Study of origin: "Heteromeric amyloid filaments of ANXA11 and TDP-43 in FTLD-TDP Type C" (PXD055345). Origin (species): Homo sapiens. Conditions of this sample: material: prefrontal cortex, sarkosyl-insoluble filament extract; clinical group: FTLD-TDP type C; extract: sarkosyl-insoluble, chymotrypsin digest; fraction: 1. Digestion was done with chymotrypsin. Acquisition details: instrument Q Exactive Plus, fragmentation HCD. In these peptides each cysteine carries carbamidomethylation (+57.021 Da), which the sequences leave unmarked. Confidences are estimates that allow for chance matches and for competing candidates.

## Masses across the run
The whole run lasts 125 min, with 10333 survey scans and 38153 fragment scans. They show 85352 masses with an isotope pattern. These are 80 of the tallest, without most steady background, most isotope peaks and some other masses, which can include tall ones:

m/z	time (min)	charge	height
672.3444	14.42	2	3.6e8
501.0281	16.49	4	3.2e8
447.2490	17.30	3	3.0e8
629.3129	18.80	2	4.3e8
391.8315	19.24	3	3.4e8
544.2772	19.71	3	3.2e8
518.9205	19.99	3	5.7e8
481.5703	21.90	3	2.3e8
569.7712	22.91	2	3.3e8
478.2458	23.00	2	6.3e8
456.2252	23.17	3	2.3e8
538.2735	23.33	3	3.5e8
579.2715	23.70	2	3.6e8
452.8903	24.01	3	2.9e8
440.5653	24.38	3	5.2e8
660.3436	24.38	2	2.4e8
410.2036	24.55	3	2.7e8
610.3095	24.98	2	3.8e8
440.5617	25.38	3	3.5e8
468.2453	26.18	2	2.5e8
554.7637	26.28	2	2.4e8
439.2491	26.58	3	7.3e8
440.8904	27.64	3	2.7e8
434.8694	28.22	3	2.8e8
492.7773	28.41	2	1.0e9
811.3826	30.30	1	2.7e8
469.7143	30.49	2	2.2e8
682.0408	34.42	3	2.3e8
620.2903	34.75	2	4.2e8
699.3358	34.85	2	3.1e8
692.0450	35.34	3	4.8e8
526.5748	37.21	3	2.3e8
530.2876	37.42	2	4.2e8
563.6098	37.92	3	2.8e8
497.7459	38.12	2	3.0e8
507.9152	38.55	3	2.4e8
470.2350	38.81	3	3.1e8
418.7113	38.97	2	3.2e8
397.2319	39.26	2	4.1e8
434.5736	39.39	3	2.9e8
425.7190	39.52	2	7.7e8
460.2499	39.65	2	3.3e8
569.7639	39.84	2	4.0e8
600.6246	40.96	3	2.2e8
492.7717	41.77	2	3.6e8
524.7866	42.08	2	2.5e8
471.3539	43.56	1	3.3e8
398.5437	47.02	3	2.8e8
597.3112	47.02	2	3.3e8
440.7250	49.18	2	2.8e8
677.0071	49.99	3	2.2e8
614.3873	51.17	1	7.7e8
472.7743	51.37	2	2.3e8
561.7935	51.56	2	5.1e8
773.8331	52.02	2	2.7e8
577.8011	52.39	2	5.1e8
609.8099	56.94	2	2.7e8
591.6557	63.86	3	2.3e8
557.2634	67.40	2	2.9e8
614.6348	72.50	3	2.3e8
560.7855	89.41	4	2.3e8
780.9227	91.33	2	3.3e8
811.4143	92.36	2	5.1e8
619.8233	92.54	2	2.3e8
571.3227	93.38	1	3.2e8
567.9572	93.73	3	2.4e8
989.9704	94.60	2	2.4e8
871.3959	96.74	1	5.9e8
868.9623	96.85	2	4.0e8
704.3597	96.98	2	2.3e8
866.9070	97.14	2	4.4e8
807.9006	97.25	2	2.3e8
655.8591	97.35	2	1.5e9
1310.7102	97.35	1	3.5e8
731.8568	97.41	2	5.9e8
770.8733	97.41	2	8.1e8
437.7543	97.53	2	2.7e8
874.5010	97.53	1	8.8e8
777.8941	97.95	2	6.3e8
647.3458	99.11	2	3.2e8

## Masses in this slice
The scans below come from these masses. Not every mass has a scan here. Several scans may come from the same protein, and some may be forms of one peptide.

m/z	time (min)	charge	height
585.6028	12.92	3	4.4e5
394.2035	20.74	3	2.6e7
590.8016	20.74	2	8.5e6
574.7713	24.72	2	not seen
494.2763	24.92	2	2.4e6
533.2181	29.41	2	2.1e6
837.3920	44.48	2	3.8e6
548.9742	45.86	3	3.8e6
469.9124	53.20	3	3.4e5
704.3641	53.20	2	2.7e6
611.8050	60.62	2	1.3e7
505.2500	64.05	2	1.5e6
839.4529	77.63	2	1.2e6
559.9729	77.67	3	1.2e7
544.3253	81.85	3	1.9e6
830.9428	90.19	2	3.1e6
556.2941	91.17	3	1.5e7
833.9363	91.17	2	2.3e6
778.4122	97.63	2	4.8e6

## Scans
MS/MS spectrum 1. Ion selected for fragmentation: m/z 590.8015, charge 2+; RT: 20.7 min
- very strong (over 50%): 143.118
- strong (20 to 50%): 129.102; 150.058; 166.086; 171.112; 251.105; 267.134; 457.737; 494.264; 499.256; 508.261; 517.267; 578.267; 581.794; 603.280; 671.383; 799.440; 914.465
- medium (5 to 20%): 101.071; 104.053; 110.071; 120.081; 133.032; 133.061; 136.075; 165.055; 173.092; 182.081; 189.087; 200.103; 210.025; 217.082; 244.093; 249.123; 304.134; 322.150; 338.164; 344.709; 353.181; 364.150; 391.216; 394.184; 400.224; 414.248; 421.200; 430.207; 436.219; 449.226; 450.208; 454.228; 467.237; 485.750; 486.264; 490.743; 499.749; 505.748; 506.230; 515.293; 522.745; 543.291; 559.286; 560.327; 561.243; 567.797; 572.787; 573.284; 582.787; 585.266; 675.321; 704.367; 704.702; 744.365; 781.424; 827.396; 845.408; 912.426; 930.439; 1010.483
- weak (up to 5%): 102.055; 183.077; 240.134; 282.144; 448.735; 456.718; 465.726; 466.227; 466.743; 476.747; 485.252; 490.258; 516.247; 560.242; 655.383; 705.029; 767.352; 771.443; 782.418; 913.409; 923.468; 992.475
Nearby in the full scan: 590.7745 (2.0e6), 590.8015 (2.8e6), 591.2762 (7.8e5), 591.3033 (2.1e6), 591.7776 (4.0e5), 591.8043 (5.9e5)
Top hit: GISREKQDTF (prob. 0.99)
Assigned peaks:
mz,ion
166.086,y1
267.134,y2
767.352,y6
1010.483,y8
505.748,y8++
171.112,b2
414.248,b4
543.291,b5
671.383,b6
799.440,b7
400.224,b7++
914.465,b8
457.737,b8++
508.261,b9++
249.123,y2-H2O
364.150,y3-H2O
992.475,y8-H2O
240.134,b3-H2O
781.424,b7-H2O
782.418,b7-NH3
391.216,b7-H2O++
448.735,b8-H2O++
449.226,b8-NH3++
499.256,b9-H2O++
499.749,b9-NH3++
143.118,a2
515.293,a5
771.443,a7
581.794,precursor-H2O++
189.087,DT-CO internal
217.082,DT internal
244.093,QD internal
486.264,ISRE internal
101.071,imm(Q)
102.055,imm(E)
120.081,imm(F)

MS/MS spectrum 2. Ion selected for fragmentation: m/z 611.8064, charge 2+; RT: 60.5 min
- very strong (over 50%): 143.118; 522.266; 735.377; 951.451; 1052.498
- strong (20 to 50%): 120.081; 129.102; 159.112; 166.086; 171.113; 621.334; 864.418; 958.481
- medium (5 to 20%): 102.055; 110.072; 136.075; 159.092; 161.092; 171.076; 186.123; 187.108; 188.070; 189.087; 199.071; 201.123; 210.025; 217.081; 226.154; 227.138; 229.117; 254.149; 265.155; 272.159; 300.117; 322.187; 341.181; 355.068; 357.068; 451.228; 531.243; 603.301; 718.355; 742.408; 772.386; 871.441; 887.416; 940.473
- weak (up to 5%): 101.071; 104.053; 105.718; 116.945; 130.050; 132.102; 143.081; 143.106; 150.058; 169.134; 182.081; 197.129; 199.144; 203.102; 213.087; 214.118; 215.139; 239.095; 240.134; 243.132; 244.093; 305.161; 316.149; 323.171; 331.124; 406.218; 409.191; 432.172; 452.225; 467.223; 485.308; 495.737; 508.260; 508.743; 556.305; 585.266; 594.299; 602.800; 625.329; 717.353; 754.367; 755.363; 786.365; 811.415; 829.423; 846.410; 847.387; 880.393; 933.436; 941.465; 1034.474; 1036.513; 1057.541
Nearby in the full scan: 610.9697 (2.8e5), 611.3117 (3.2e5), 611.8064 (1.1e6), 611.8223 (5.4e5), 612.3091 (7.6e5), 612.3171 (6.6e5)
Top hit: GITSENVAERF (prob. 0.99)
Assigned peaks:
mz,ion
166.086,y1
322.187,y2
451.228,y3
522.266,y4
621.334,y5
735.377,y6
864.418,y7
951.451,y8
1052.498,y9
171.113,b2
272.159,b3
772.386,b8
305.161,y2-NH3
718.355,y6-NH3
846.410,y7-H2O
847.387,y7-NH3
933.436,y8-H2O
467.223,y8-H2O++
254.149,b3-H2O
341.181,b4-H2O
754.367,b8-H2O
755.363,b8-NH3
143.118,a2
602.800,precursor-H2O++
161.092,TS-CO internal
171.076,TS-H2O internal
186.123,NV-CO internal
189.087,TS internal
197.129,IT-H2O internal
199.071,SE-H2O internal
214.118,NV internal
215.139,IT internal
217.081,SE internal
244.093,EN internal
331.124,SEN internal
432.172,TSEN internal
102.055,imm(E)
120.081,imm(F)

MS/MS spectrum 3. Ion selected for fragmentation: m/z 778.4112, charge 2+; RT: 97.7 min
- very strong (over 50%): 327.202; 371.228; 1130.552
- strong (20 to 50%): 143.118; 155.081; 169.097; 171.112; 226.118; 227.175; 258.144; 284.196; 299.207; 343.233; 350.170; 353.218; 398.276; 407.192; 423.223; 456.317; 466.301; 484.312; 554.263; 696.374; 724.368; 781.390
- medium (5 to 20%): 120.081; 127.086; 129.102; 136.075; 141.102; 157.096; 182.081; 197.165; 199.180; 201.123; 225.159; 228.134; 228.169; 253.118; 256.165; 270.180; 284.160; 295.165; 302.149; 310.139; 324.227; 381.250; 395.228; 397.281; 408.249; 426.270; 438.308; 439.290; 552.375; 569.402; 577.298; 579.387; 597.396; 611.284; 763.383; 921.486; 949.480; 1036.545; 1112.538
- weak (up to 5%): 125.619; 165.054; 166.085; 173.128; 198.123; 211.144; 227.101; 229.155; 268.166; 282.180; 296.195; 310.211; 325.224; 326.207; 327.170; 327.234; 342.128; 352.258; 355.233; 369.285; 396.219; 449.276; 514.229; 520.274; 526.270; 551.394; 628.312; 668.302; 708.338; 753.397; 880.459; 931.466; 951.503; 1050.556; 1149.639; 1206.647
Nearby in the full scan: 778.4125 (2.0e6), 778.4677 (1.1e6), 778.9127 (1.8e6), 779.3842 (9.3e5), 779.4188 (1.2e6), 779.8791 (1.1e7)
Top hit: AVVGVPPDIMGIGPAY (prob. 0.99)
Assigned peaks:
mz,ion
182.081,y1
253.118,y2
350.170,y3
407.192,y4
520.274,y5
577.298,y6
708.338,y7
1130.552,y11
171.112,b2
270.180,b3
327.202,b4
426.270,b5
1036.545,b11
1149.639,b12
1206.647,b13
1112.538,y11-H2O
143.118,a2
299.207,a4
398.276,a5
226.118,GPA internal
228.134,GIG internal
256.165,VVG internal
268.166,IGP internal
310.139,PPD internal
353.218,VGVP internal
355.233,VVGV internal
423.223,PPDI internal
514.229,PDIMG internal
554.263,PPDIM internal
611.284,PPDIMG internal
136.075,imm(Y)

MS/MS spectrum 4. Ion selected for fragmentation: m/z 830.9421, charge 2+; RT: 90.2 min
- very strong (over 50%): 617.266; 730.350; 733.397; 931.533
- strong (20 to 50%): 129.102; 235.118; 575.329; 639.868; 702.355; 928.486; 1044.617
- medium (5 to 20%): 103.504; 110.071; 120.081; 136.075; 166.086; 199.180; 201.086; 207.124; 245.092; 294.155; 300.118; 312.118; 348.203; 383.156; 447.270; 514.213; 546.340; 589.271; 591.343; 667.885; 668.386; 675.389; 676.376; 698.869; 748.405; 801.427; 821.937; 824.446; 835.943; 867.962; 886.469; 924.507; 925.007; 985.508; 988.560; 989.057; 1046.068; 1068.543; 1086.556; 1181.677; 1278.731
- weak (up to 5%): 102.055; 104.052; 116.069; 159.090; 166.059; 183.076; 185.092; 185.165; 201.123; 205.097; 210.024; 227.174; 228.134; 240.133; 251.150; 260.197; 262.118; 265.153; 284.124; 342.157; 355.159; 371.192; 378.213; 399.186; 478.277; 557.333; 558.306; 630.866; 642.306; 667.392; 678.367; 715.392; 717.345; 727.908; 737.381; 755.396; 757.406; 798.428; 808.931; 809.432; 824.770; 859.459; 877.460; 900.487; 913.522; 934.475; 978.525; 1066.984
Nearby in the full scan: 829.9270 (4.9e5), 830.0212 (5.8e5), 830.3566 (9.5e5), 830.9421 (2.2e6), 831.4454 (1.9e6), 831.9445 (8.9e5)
Top hit: (-17.03)-QAEAPHIVVGTPGRVF (prob. 0.99)
Assigned peaks:
mz,ion
166.086,y1
265.153,y2
478.277,y4
575.329,y5
676.376,y6
733.397,y7
931.533,y9
1044.617,y10
1181.677,y11
591.343,y11++
1278.731,y12
639.868,y12++
675.389,y13++
183.076,b2
312.118,b3
383.156,b4
617.266,b6
730.350,b7
928.486,b9
985.508,b10
1086.556,b11
698.869,b14++
748.405,b15++
558.306,y5-NH3
715.392,y7-H2O
913.522,y9-H2O
630.866,y12-H2O++
1068.543,b11-H2O
284.124,a3
355.159,a4
589.271,a6
702.355,a7
900.487,a9
821.937,precursor-H2O++
201.086,AE internal
207.124,PH-CO internal
235.118,PH internal
251.150,HI internal
348.203,PHI internal
447.270,PHIV internal
546.340,PHIVV internal
102.055,imm(E)
110.071,imm(H)
120.081,imm(F)

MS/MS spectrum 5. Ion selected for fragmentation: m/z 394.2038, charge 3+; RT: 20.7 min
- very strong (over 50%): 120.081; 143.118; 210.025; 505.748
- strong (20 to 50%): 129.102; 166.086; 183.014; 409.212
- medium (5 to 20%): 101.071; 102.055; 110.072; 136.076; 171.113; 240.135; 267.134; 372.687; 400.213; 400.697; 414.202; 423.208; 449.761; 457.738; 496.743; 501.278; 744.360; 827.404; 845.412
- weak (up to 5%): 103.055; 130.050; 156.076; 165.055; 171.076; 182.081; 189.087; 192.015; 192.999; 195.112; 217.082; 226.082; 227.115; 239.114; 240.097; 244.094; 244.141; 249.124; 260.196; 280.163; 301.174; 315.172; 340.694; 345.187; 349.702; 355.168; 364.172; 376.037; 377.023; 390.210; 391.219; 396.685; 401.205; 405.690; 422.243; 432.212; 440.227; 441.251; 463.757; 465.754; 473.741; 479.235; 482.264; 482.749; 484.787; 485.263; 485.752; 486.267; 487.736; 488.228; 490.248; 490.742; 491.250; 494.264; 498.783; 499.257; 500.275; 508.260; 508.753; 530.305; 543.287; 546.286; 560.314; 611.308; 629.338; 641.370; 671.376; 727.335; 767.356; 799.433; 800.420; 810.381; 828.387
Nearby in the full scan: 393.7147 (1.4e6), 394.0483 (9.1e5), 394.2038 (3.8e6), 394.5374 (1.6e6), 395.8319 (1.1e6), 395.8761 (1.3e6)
The same neutral mass as scan 1, in a different charge state and at about the same time. Shared peaks include that scan's b6, b7, b8++, b9++, y1, y2, y6 and y8++.
Top hit: GISREKQDTF (prob. 0.99)
Assigned peaks:
mz,ion
166.086,y1
267.134,y2
767.356,y6
505.748,y8++
171.113,b2
543.287,b5
671.376,b6
799.433,b7
457.738,b8++
508.260,b9++
249.124,y2-H2O
496.743,y8-H2O++
240.135,b3-H2O
391.219,b7-H2O++
499.257,b9-H2O++
143.118,a2
189.087,DT-CO internal
217.082,DT internal
244.094,QD internal
244.141,SR internal
486.267,ISRE internal
501.278,SREK internal
101.071,imm(Q)
102.055,imm(E)
120.081,imm(F)

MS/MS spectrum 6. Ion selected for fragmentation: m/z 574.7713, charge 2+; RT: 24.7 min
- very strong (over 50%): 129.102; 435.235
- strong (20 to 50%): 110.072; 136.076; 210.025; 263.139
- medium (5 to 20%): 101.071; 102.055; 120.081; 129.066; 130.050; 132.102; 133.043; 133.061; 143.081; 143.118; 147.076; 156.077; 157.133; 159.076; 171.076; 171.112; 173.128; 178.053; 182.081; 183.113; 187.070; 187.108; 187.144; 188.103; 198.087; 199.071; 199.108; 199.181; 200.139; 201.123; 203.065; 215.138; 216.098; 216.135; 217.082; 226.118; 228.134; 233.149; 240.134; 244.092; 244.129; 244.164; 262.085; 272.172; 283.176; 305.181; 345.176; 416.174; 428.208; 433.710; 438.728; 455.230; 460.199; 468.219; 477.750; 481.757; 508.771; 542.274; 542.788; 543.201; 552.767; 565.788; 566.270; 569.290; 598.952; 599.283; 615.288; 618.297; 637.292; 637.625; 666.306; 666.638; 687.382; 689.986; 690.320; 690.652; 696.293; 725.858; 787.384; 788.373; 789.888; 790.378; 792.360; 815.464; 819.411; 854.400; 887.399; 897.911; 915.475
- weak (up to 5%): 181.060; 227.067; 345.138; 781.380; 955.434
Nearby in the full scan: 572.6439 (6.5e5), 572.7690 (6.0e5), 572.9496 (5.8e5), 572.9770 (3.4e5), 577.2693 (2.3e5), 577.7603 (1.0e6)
Top hit: QDIQNDPRY (prob. 0.65)
Assigned peaks:
mz,ion
182.081,y1
435.235,y3
792.360,y6
244.092,b2
599.283,b5
227.067,b2-NH3
696.293,b6-H2O
101.071,a1
216.098,a2
136.076,imm(Y)

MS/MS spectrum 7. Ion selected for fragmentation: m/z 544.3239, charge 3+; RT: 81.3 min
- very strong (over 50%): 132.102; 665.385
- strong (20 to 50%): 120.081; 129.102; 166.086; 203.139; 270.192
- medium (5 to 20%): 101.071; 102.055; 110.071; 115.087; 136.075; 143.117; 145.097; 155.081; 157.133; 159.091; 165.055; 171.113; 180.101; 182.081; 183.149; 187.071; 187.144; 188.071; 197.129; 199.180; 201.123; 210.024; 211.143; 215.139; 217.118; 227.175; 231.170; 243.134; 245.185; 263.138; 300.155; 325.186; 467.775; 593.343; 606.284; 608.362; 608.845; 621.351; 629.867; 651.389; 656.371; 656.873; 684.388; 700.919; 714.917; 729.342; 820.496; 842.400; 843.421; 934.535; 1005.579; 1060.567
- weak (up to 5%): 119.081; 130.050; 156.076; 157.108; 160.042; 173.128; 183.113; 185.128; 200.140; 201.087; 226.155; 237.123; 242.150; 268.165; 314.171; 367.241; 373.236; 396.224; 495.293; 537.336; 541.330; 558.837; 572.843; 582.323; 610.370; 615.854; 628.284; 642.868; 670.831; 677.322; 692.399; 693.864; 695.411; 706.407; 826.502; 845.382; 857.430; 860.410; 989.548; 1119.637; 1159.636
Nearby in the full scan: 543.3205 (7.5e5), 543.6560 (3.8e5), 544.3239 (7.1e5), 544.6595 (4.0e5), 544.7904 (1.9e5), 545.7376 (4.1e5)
Top hit: RLPPEKVNPLGGAVAL (prob. 0.99)
Assigned peaks:
mz,ion
132.102,y1
203.139,y2
270.192,b2
367.241,b3
593.343,b5
820.496,b7
934.535,b8
467.775,b8++
572.843,b10++
629.867,b12++
665.385,b13++
714.917,b14++
185.128,y2-H2O
621.351,b12-NH3++
656.371,b13-H2O++
656.873,b13-NH3++
706.407,b14-NH3++
242.150,AVA internal
268.165,PLG internal
325.186,NPL internal
396.224,PLGGA internal
495.293,PLGGAV internal
102.055,imm(E)

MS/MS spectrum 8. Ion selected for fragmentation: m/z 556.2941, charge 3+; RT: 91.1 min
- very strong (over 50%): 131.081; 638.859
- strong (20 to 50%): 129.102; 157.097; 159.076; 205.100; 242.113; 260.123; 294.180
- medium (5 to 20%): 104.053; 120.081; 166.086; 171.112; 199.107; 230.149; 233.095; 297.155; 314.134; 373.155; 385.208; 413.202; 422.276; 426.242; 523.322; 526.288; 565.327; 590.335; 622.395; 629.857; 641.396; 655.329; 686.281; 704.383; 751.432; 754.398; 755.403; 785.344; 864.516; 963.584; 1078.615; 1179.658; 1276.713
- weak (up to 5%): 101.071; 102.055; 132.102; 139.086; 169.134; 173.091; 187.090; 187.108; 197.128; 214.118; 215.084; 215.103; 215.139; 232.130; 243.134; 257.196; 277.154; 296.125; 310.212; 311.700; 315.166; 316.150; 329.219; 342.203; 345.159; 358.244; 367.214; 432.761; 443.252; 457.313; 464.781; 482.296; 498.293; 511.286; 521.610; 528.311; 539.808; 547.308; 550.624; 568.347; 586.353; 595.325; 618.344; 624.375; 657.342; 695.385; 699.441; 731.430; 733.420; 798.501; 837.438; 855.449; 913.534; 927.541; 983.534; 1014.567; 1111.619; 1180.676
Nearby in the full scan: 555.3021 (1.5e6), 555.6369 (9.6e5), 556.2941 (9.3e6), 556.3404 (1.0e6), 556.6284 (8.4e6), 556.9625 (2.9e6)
Top hit: SATMPTDVLEVTKKF (prob. 0.99)
Assigned peaks:
mz,ion
166.086,y1
294.180,y2
422.276,y3
523.322,y4
622.395,y5
311.700,y5++
751.432,y6
864.516,y7
432.761,y7++
963.584,y8
482.296,y8++
1078.615,y9
539.808,y9++
1179.658,y10
590.335,y10++
1276.713,y11
638.859,y11++
704.383,y12++
159.076,b2
260.123,b3
277.154,y2-NH3
733.420,y6-H2O
367.214,y6-H2O++
629.857,y11-H2O++
242.113,b3-H2O
373.155,b4-H2O
686.281,b7-H2O
785.344,b8-H2O
131.081,a2
232.130,a3
550.624,precursor-NH3+++
171.112,PT-CO internal
173.091,AT internal
187.108,DV-CO internal
199.107,PT internal
205.100,TM-CO internal
215.084,TM-H2O internal
215.103,DV internal
215.139,LE-CO internal
230.149,TK internal
233.095,TM internal
243.134,LE internal
257.196,KK internal
296.125,PTD-H2O internal
314.134,PTD internal
316.150,TDV internal
329.219,VTK internal
342.203,VLE internal
358.244,TKK internal
413.202,PTDV internal
443.252,LEVT internal
457.313,VTKK internal
526.288,PTDVL internal
655.329,PTDVLE internal
102.055,imm(E)
104.053,imm(M)
120.081,imm(F)

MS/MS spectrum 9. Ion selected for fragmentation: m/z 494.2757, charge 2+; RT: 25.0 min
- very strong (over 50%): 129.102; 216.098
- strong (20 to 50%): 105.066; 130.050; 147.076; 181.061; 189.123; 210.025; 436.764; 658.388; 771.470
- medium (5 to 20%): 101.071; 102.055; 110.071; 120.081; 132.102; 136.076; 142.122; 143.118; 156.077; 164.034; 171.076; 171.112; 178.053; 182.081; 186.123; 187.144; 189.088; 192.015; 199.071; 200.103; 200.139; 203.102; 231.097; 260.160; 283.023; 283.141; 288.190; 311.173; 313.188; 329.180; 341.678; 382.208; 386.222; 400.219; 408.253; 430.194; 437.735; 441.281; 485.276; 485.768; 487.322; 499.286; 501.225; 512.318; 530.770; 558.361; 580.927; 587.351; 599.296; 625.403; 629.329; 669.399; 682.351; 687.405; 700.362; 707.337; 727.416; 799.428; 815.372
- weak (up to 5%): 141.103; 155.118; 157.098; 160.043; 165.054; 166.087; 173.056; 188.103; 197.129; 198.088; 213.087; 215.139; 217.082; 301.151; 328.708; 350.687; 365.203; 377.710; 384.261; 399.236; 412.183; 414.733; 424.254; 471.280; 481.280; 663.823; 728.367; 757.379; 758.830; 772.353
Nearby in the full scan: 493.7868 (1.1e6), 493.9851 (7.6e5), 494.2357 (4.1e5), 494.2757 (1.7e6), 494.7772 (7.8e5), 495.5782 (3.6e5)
Top hit: DGKEAKAVGL (prob. 0.99)
Assigned peaks:
mz,ion
132.102,y1
189.123,y2
288.190,y3
487.322,y5
558.361,y6
687.405,y7
408.253,y8++
436.764,y9++
173.056,b2
301.151,b3
430.194,b4
501.225,b5
629.329,b6
700.362,b7
350.687,b7++
799.428,b8
400.219,b8++
171.112,y2-H2O
669.399,y7-H2O
283.141,b3-H2O
412.183,b4-H2O
682.351,b7-H2O
341.678,b7-H2O++
485.276,precursor-H2O++
485.768,precursor-NH3++
311.173,KEA-H2O internal
329.180,KEA internal
102.055,imm(E)

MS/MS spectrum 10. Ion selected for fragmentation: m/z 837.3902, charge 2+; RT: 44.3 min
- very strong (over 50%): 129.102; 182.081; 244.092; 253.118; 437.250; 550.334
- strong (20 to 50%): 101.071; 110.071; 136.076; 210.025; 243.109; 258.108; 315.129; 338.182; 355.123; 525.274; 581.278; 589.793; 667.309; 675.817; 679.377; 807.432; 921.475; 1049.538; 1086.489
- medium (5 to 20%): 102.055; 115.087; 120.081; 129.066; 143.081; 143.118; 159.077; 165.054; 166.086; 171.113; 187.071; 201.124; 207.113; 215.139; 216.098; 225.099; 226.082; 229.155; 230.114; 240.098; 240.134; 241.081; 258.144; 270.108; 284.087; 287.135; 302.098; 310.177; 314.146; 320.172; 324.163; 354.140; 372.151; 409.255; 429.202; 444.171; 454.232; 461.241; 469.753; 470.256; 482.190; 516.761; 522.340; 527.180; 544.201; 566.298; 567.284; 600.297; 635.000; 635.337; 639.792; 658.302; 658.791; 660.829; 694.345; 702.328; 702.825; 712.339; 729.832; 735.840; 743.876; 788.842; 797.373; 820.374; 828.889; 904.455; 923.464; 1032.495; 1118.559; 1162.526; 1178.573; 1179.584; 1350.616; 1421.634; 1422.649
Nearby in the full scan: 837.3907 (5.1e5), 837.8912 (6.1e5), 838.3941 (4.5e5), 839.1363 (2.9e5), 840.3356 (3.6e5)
Top hit: ISHVLEQNQEGDAAY (prob. 0.99)
Assigned peaks:
mz,ion
182.081,y1
253.118,y2
201.124,b2
338.182,b3
437.250,b4
550.334,b5
679.377,b6
807.432,b7
921.475,b8
461.241,b8++
1049.538,b9
525.274,b9++
1178.573,b10
589.793,b10++
1350.616,b12
675.817,b12++
320.172,b3-H2O
904.455,b8-NH3
516.761,b9-NH3++
581.278,b10-NH3++
667.309,b12-NH3++
702.328,b13-H2O++
702.825,b13-NH3++
409.255,a4
522.340,a5
115.087,AA-CO internal
143.081,AA internal
159.077,EG-CO internal
187.071,EG internal
225.099,SH internal
230.114,EQ-CO internal
240.098,EQ-H2O internal
243.109,QN internal
244.092,GDA internal
258.108,EQ internal
284.087,EGD-H2O internal
302.098,EGD internal
315.129,QEG internal
354.140,EQN-H2O internal
372.151,EQN internal
101.071,imm(Q)
102.055,imm(E)
110.071,imm(H)
136.076,imm(Y)
1179.584,b10 isotope

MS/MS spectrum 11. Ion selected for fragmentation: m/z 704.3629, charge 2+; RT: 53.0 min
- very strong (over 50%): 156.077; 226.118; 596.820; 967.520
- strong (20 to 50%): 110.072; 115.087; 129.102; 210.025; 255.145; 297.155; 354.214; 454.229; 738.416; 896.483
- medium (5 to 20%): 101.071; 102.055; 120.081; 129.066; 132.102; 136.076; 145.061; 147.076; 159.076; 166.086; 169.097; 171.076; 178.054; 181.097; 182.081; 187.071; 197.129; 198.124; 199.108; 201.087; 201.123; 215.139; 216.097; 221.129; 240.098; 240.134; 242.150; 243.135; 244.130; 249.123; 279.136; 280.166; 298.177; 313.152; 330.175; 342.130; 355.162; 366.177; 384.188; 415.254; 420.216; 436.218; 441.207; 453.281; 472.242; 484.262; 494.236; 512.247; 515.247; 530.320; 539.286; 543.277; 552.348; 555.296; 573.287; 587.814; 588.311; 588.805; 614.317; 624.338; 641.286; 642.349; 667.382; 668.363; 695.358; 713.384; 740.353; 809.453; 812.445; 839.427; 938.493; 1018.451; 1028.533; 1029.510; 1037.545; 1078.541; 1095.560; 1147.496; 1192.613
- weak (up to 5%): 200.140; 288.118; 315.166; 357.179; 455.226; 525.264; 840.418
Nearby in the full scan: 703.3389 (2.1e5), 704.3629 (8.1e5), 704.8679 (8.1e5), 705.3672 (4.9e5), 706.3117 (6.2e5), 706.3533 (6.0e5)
Top hit: SGAPQASAADVVVVH (prob. 0.99)
Assigned peaks:
mz,ion
156.077,y1
255.145,y2
354.214,y3
453.281,y4
552.348,y5
667.382,y6
738.416,y7
809.453,y8
896.483,y9
967.520,y10
484.262,y10++
596.820,y12++
145.061,b2
216.097,b3
313.152,b4
441.207,b5
512.247,b6
1078.541,y11-NH3
539.286,y11-H2O++
587.814,y12-H2O++
588.311,y12-NH3++
494.236,b6-H2O
695.358,precursor-H2O++
129.066,GA internal
159.076,AS internal
169.097,AP internal
187.071,AD internal
198.124,PQ-CO internal
226.118,PQ internal
297.155,APQ internal
357.179,AADV internal
384.188,PQAS internal
455.226,PQASA internal
101.071,imm(Q)
110.072,imm(H)

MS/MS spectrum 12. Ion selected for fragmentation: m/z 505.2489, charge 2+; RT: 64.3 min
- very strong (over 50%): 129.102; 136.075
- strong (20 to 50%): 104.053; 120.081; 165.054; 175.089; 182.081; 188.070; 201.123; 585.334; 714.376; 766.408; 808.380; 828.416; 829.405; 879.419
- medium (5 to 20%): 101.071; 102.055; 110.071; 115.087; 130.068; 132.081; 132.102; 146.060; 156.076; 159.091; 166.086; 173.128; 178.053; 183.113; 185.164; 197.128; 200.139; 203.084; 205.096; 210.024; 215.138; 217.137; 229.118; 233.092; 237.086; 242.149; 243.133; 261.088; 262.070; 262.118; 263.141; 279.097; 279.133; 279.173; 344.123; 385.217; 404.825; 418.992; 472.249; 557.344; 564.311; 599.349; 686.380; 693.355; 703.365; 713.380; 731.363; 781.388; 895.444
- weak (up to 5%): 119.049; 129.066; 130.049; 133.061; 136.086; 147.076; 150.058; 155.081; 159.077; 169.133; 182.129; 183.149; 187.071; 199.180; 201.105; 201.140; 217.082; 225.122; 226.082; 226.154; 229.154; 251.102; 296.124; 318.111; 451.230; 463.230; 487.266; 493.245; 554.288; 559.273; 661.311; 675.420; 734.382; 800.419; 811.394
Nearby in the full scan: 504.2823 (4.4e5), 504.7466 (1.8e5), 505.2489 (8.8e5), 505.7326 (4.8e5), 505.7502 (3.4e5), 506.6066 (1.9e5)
Top hit: DLRSLENY (prob. 0.95)
Assigned peaks:
mz,ion
182.081,y1
296.124,y2
781.388,y6
229.118,b2
385.217,b3
472.249,b4
585.334,b5
714.376,b6
828.416,b7
279.097,y2-NH3
811.394,b7-NH3
201.123,a2
686.380,a6
102.055,imm(E)
136.075,imm(Y)

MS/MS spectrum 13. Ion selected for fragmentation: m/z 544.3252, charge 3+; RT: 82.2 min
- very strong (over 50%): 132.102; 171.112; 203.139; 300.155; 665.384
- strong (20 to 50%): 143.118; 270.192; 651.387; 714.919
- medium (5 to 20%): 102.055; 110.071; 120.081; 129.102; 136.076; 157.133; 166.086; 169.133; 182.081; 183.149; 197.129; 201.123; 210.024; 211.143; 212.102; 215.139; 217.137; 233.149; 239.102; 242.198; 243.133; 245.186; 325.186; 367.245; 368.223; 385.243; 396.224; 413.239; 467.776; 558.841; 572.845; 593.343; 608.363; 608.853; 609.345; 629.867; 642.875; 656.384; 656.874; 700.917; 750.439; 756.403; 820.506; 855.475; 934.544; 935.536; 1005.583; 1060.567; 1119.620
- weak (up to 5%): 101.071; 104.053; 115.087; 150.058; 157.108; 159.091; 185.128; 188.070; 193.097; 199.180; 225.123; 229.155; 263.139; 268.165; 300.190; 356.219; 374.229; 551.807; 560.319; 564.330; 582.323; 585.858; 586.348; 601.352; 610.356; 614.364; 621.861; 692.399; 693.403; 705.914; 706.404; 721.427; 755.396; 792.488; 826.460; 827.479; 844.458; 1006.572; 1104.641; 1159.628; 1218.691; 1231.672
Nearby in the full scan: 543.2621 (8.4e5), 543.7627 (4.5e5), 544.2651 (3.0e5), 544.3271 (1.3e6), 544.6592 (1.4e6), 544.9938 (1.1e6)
Same precursor as scan 7. Shared peaks include scan 7's b8, b8++, b10++, b12++, b13++, b14++, y1 and y2.
Top hit: RLPPEKVNPLGGAVAL (prob. 0.99)
Assigned peaks:
mz,ion
132.102,y1
203.139,y2
270.192,b2
367.245,b3
593.343,b5
721.427,b6
820.506,b7
934.544,b8
467.776,b8++
572.845,b10++
601.352,b11++
629.867,b12++
665.384,b13++
714.919,b14++
750.439,b15++
185.128,y2-H2O
564.330,b10-NH3++
656.384,b13-H2O++
656.874,b13-NH3++
705.914,b14-H2O++
706.404,b14-NH3++
242.198,a2
268.165,PLG internal
325.186,NPL internal
396.224,PLGGA internal
102.055,imm(E)

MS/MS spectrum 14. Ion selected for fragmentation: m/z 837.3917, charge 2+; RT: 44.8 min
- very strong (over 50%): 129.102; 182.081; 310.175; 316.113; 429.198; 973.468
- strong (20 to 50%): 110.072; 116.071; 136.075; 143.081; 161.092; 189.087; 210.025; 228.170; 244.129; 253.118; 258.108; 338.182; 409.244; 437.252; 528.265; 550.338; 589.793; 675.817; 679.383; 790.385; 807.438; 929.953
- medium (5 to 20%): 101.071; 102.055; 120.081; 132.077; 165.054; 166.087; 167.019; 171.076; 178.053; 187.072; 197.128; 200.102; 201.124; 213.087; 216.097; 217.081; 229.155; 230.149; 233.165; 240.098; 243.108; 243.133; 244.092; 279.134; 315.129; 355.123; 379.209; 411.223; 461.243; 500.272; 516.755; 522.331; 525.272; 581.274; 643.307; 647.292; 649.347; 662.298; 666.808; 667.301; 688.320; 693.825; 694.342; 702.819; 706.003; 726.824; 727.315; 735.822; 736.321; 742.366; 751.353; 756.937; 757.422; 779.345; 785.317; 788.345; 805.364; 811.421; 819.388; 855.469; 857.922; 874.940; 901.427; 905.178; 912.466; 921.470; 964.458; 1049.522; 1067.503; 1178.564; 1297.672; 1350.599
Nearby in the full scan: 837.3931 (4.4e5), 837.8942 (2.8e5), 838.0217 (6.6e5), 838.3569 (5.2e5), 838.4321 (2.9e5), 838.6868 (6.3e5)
The same precursor as scan 10. Recurring here: scan 10's b8++, b9, b9++, b10, b10++, b12++, y1 and y2.
Top hit: ISHVLEQNQEGDAAY (prob. 0.99)
Assigned peaks:
mz,ion
182.081,y1
253.118,y2
201.124,b2
338.182,b3
437.252,b4
550.338,b5
679.383,b6
807.438,b7
921.470,b8
461.243,b8++
1049.522,b9
525.272,b9++
1178.564,b10
589.793,b10++
675.817,b12++
516.755,b9-NH3++
581.274,b10-NH3++
666.808,b12-H2O++
667.301,b12-NH3++
702.819,b13-NH3++
244.092,GDA internal
258.108,DAA internal
315.129,QEG internal
101.071,imm(Q)
102.055,imm(E)
110.072,imm(H)
136.075,imm(Y)

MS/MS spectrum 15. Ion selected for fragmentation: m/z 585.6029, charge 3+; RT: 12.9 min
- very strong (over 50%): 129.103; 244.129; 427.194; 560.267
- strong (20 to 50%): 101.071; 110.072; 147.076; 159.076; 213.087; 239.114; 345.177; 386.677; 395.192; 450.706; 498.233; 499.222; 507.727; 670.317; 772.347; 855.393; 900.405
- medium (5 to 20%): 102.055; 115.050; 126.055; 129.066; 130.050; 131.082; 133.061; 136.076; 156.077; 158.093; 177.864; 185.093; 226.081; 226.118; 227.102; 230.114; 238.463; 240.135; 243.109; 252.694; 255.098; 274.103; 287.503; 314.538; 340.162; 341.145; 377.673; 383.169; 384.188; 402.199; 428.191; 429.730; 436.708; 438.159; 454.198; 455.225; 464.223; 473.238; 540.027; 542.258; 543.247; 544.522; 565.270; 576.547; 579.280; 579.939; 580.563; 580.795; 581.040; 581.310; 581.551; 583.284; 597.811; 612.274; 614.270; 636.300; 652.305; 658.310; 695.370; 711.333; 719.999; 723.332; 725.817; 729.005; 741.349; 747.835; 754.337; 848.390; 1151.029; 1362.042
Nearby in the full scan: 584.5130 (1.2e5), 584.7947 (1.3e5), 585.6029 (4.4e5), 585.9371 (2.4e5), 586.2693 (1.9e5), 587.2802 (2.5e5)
Top hit: TGDKASPDQNASTHTPQ (prob. 0.99)
Assigned peaks:
mz,ion
147.076,y1
244.129,y2
345.177,y3
583.284,y5
670.317,y6
741.349,y7
855.393,y8
159.076,b2
274.103,b3
402.199,b4
473.238,b5
560.267,b6
772.347,b8
386.677,b8++
900.405,b9
450.706,b9++
507.727,b10++
543.247,b11++
129.066,y1-H2O
130.050,y1-NH3
226.118,y2-H2O
227.102,y2-NH3
464.223,y4-H2O
565.270,y5-H2O
652.305,y6-H2O
384.188,b4-H2O
455.225,b5-H2O
542.258,b6-H2O
754.337,b8-H2O
377.673,b8-H2O++
131.082,a2
185.093,SP internal
213.087,PD internal
239.114,TH internal
243.109,QN internal
340.162,THT internal
341.145,PDQ internal
427.194,STHT internal
101.071,imm(Q)
110.072,imm(H)

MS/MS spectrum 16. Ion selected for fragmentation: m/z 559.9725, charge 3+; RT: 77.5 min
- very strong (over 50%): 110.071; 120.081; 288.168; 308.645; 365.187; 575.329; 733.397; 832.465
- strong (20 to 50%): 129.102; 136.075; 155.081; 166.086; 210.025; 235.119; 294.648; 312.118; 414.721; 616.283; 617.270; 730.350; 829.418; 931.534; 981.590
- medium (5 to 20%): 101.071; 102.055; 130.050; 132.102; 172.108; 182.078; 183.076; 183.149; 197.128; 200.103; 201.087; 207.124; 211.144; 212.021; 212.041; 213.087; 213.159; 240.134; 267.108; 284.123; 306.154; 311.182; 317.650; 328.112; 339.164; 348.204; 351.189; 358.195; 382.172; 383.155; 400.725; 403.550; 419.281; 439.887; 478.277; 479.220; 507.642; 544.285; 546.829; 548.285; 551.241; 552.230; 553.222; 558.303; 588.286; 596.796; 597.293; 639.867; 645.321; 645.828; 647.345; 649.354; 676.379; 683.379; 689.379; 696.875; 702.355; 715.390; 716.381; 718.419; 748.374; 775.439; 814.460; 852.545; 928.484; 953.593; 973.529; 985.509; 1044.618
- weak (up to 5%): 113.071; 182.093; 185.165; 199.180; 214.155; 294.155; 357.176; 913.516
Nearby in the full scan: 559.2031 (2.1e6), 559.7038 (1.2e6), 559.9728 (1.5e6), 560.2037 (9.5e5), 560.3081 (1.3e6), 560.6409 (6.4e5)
Relative to scan 4, this peptide measures about 17.03 Da heavier. Recurring here: scan 4's y1, y4, y5, y6, y7, y9, y10 and y12++. Shifted by that mass: that scan's b2 to 200.103.
Top hit: QAEAPHIVVGTPGRVF (prob. 0.99)
Assigned peaks:
mz,ion
166.086,y1
478.277,y4
575.329,y5
288.168,y5++
676.379,y6
733.397,y7
832.465,y8
931.534,y9
1044.618,y10
639.867,y12++
200.103,b2
317.650,b6++
558.303,y5-NH3
715.390,y7-H2O
358.195,y7-H2O++
814.460,y8-H2O
913.516,y9-H2O
182.093,b2-H2O
183.076,b2-NH3
312.118,b3-NH3
382.172,b4-H2O
383.155,b4-NH3
479.220,b5-H2O
616.283,b6-H2O
617.270,b6-NH3
308.645,b6-H2O++
730.350,b7-NH3
365.187,b7-H2O++
829.418,b8-NH3
414.721,b8-H2O++
928.484,b9-NH3
985.509,b10-NH3
101.071,a1
172.108,a2
155.081,PG internal
185.165,IV-CO internal
201.087,AE internal
207.124,PH-CO internal
213.159,IV internal
235.119,PH internal
306.154,APH internal
311.182,PGR internal
348.204,PHI internal
102.055,imm(E)
110.071,imm(H)
120.081,imm(F)

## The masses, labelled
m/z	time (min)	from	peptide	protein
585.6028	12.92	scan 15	TGDKASPDQNASTHTPQ	CLINT1
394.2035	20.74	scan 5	GISREKQDTF	ACAA1
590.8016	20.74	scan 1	GISREKQDTF	ACAA1
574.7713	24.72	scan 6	QDIQNDPRY (uncertain)	CHD4 (or a close relative), if the peptide is right
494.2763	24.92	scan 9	DGKEAKAVGL	AUH
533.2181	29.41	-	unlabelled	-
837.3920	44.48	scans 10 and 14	ISHVLEQNQEGDAAY	AUH
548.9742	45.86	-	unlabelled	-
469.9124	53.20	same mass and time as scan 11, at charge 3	SGAPQASAADVVVVH	ACAA1
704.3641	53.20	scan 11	SGAPQASAADVVVVH	ACAA1
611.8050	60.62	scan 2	GITSENVAERF	ACAA1
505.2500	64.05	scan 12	DLRSLENY	CLINT1
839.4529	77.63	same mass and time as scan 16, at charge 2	QAEAPHIVVGTPGRVF	EIF4A2
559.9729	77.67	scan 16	QAEAPHIVVGTPGRVF	EIF4A2
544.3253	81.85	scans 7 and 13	RLPPEKVNPLGGAVAL	ACAA1
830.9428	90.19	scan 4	(-17.03)-QAEAPHIVVGTPGRVF	EIF4A2
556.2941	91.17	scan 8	SATMPTDVLEVTKKF	EIF4A2
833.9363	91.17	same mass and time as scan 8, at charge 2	SATMPTDVLEVTKKF	EIF4A2
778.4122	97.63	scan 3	AVVGVPPDIMGIGPAY	ACAA1

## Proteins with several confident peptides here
- Scans 1, 2, 3, 5, 7, 11 and 13: 5 peptides of 3-ketoacyl-CoA thiolase, peroxisomal (ACAA1, P09110). These scans cover residues 28-42, 182-202, 308-323 and 360-375 of its 424 residues.
- Scans 4, 8 and 16: 2 peptides of Eukaryotic initiation factor 4A-II (EIF4A2, Q14240). These scans cover residues 149-164 and 214-228 of its 407 residues.
- Scans 9, 10 and 14: 2 peptides of Methylglutaconyl-CoA hydratase, mitochondrial (AUH, Q13825). These scans cover residues 244-268 of its 339 residues.
- Scans 12 and 15: 2 peptides of Clathrin interactor 1 (CLINT1, Q14677). These scans cover residues 107-114 and 294-310 of its 625 residues.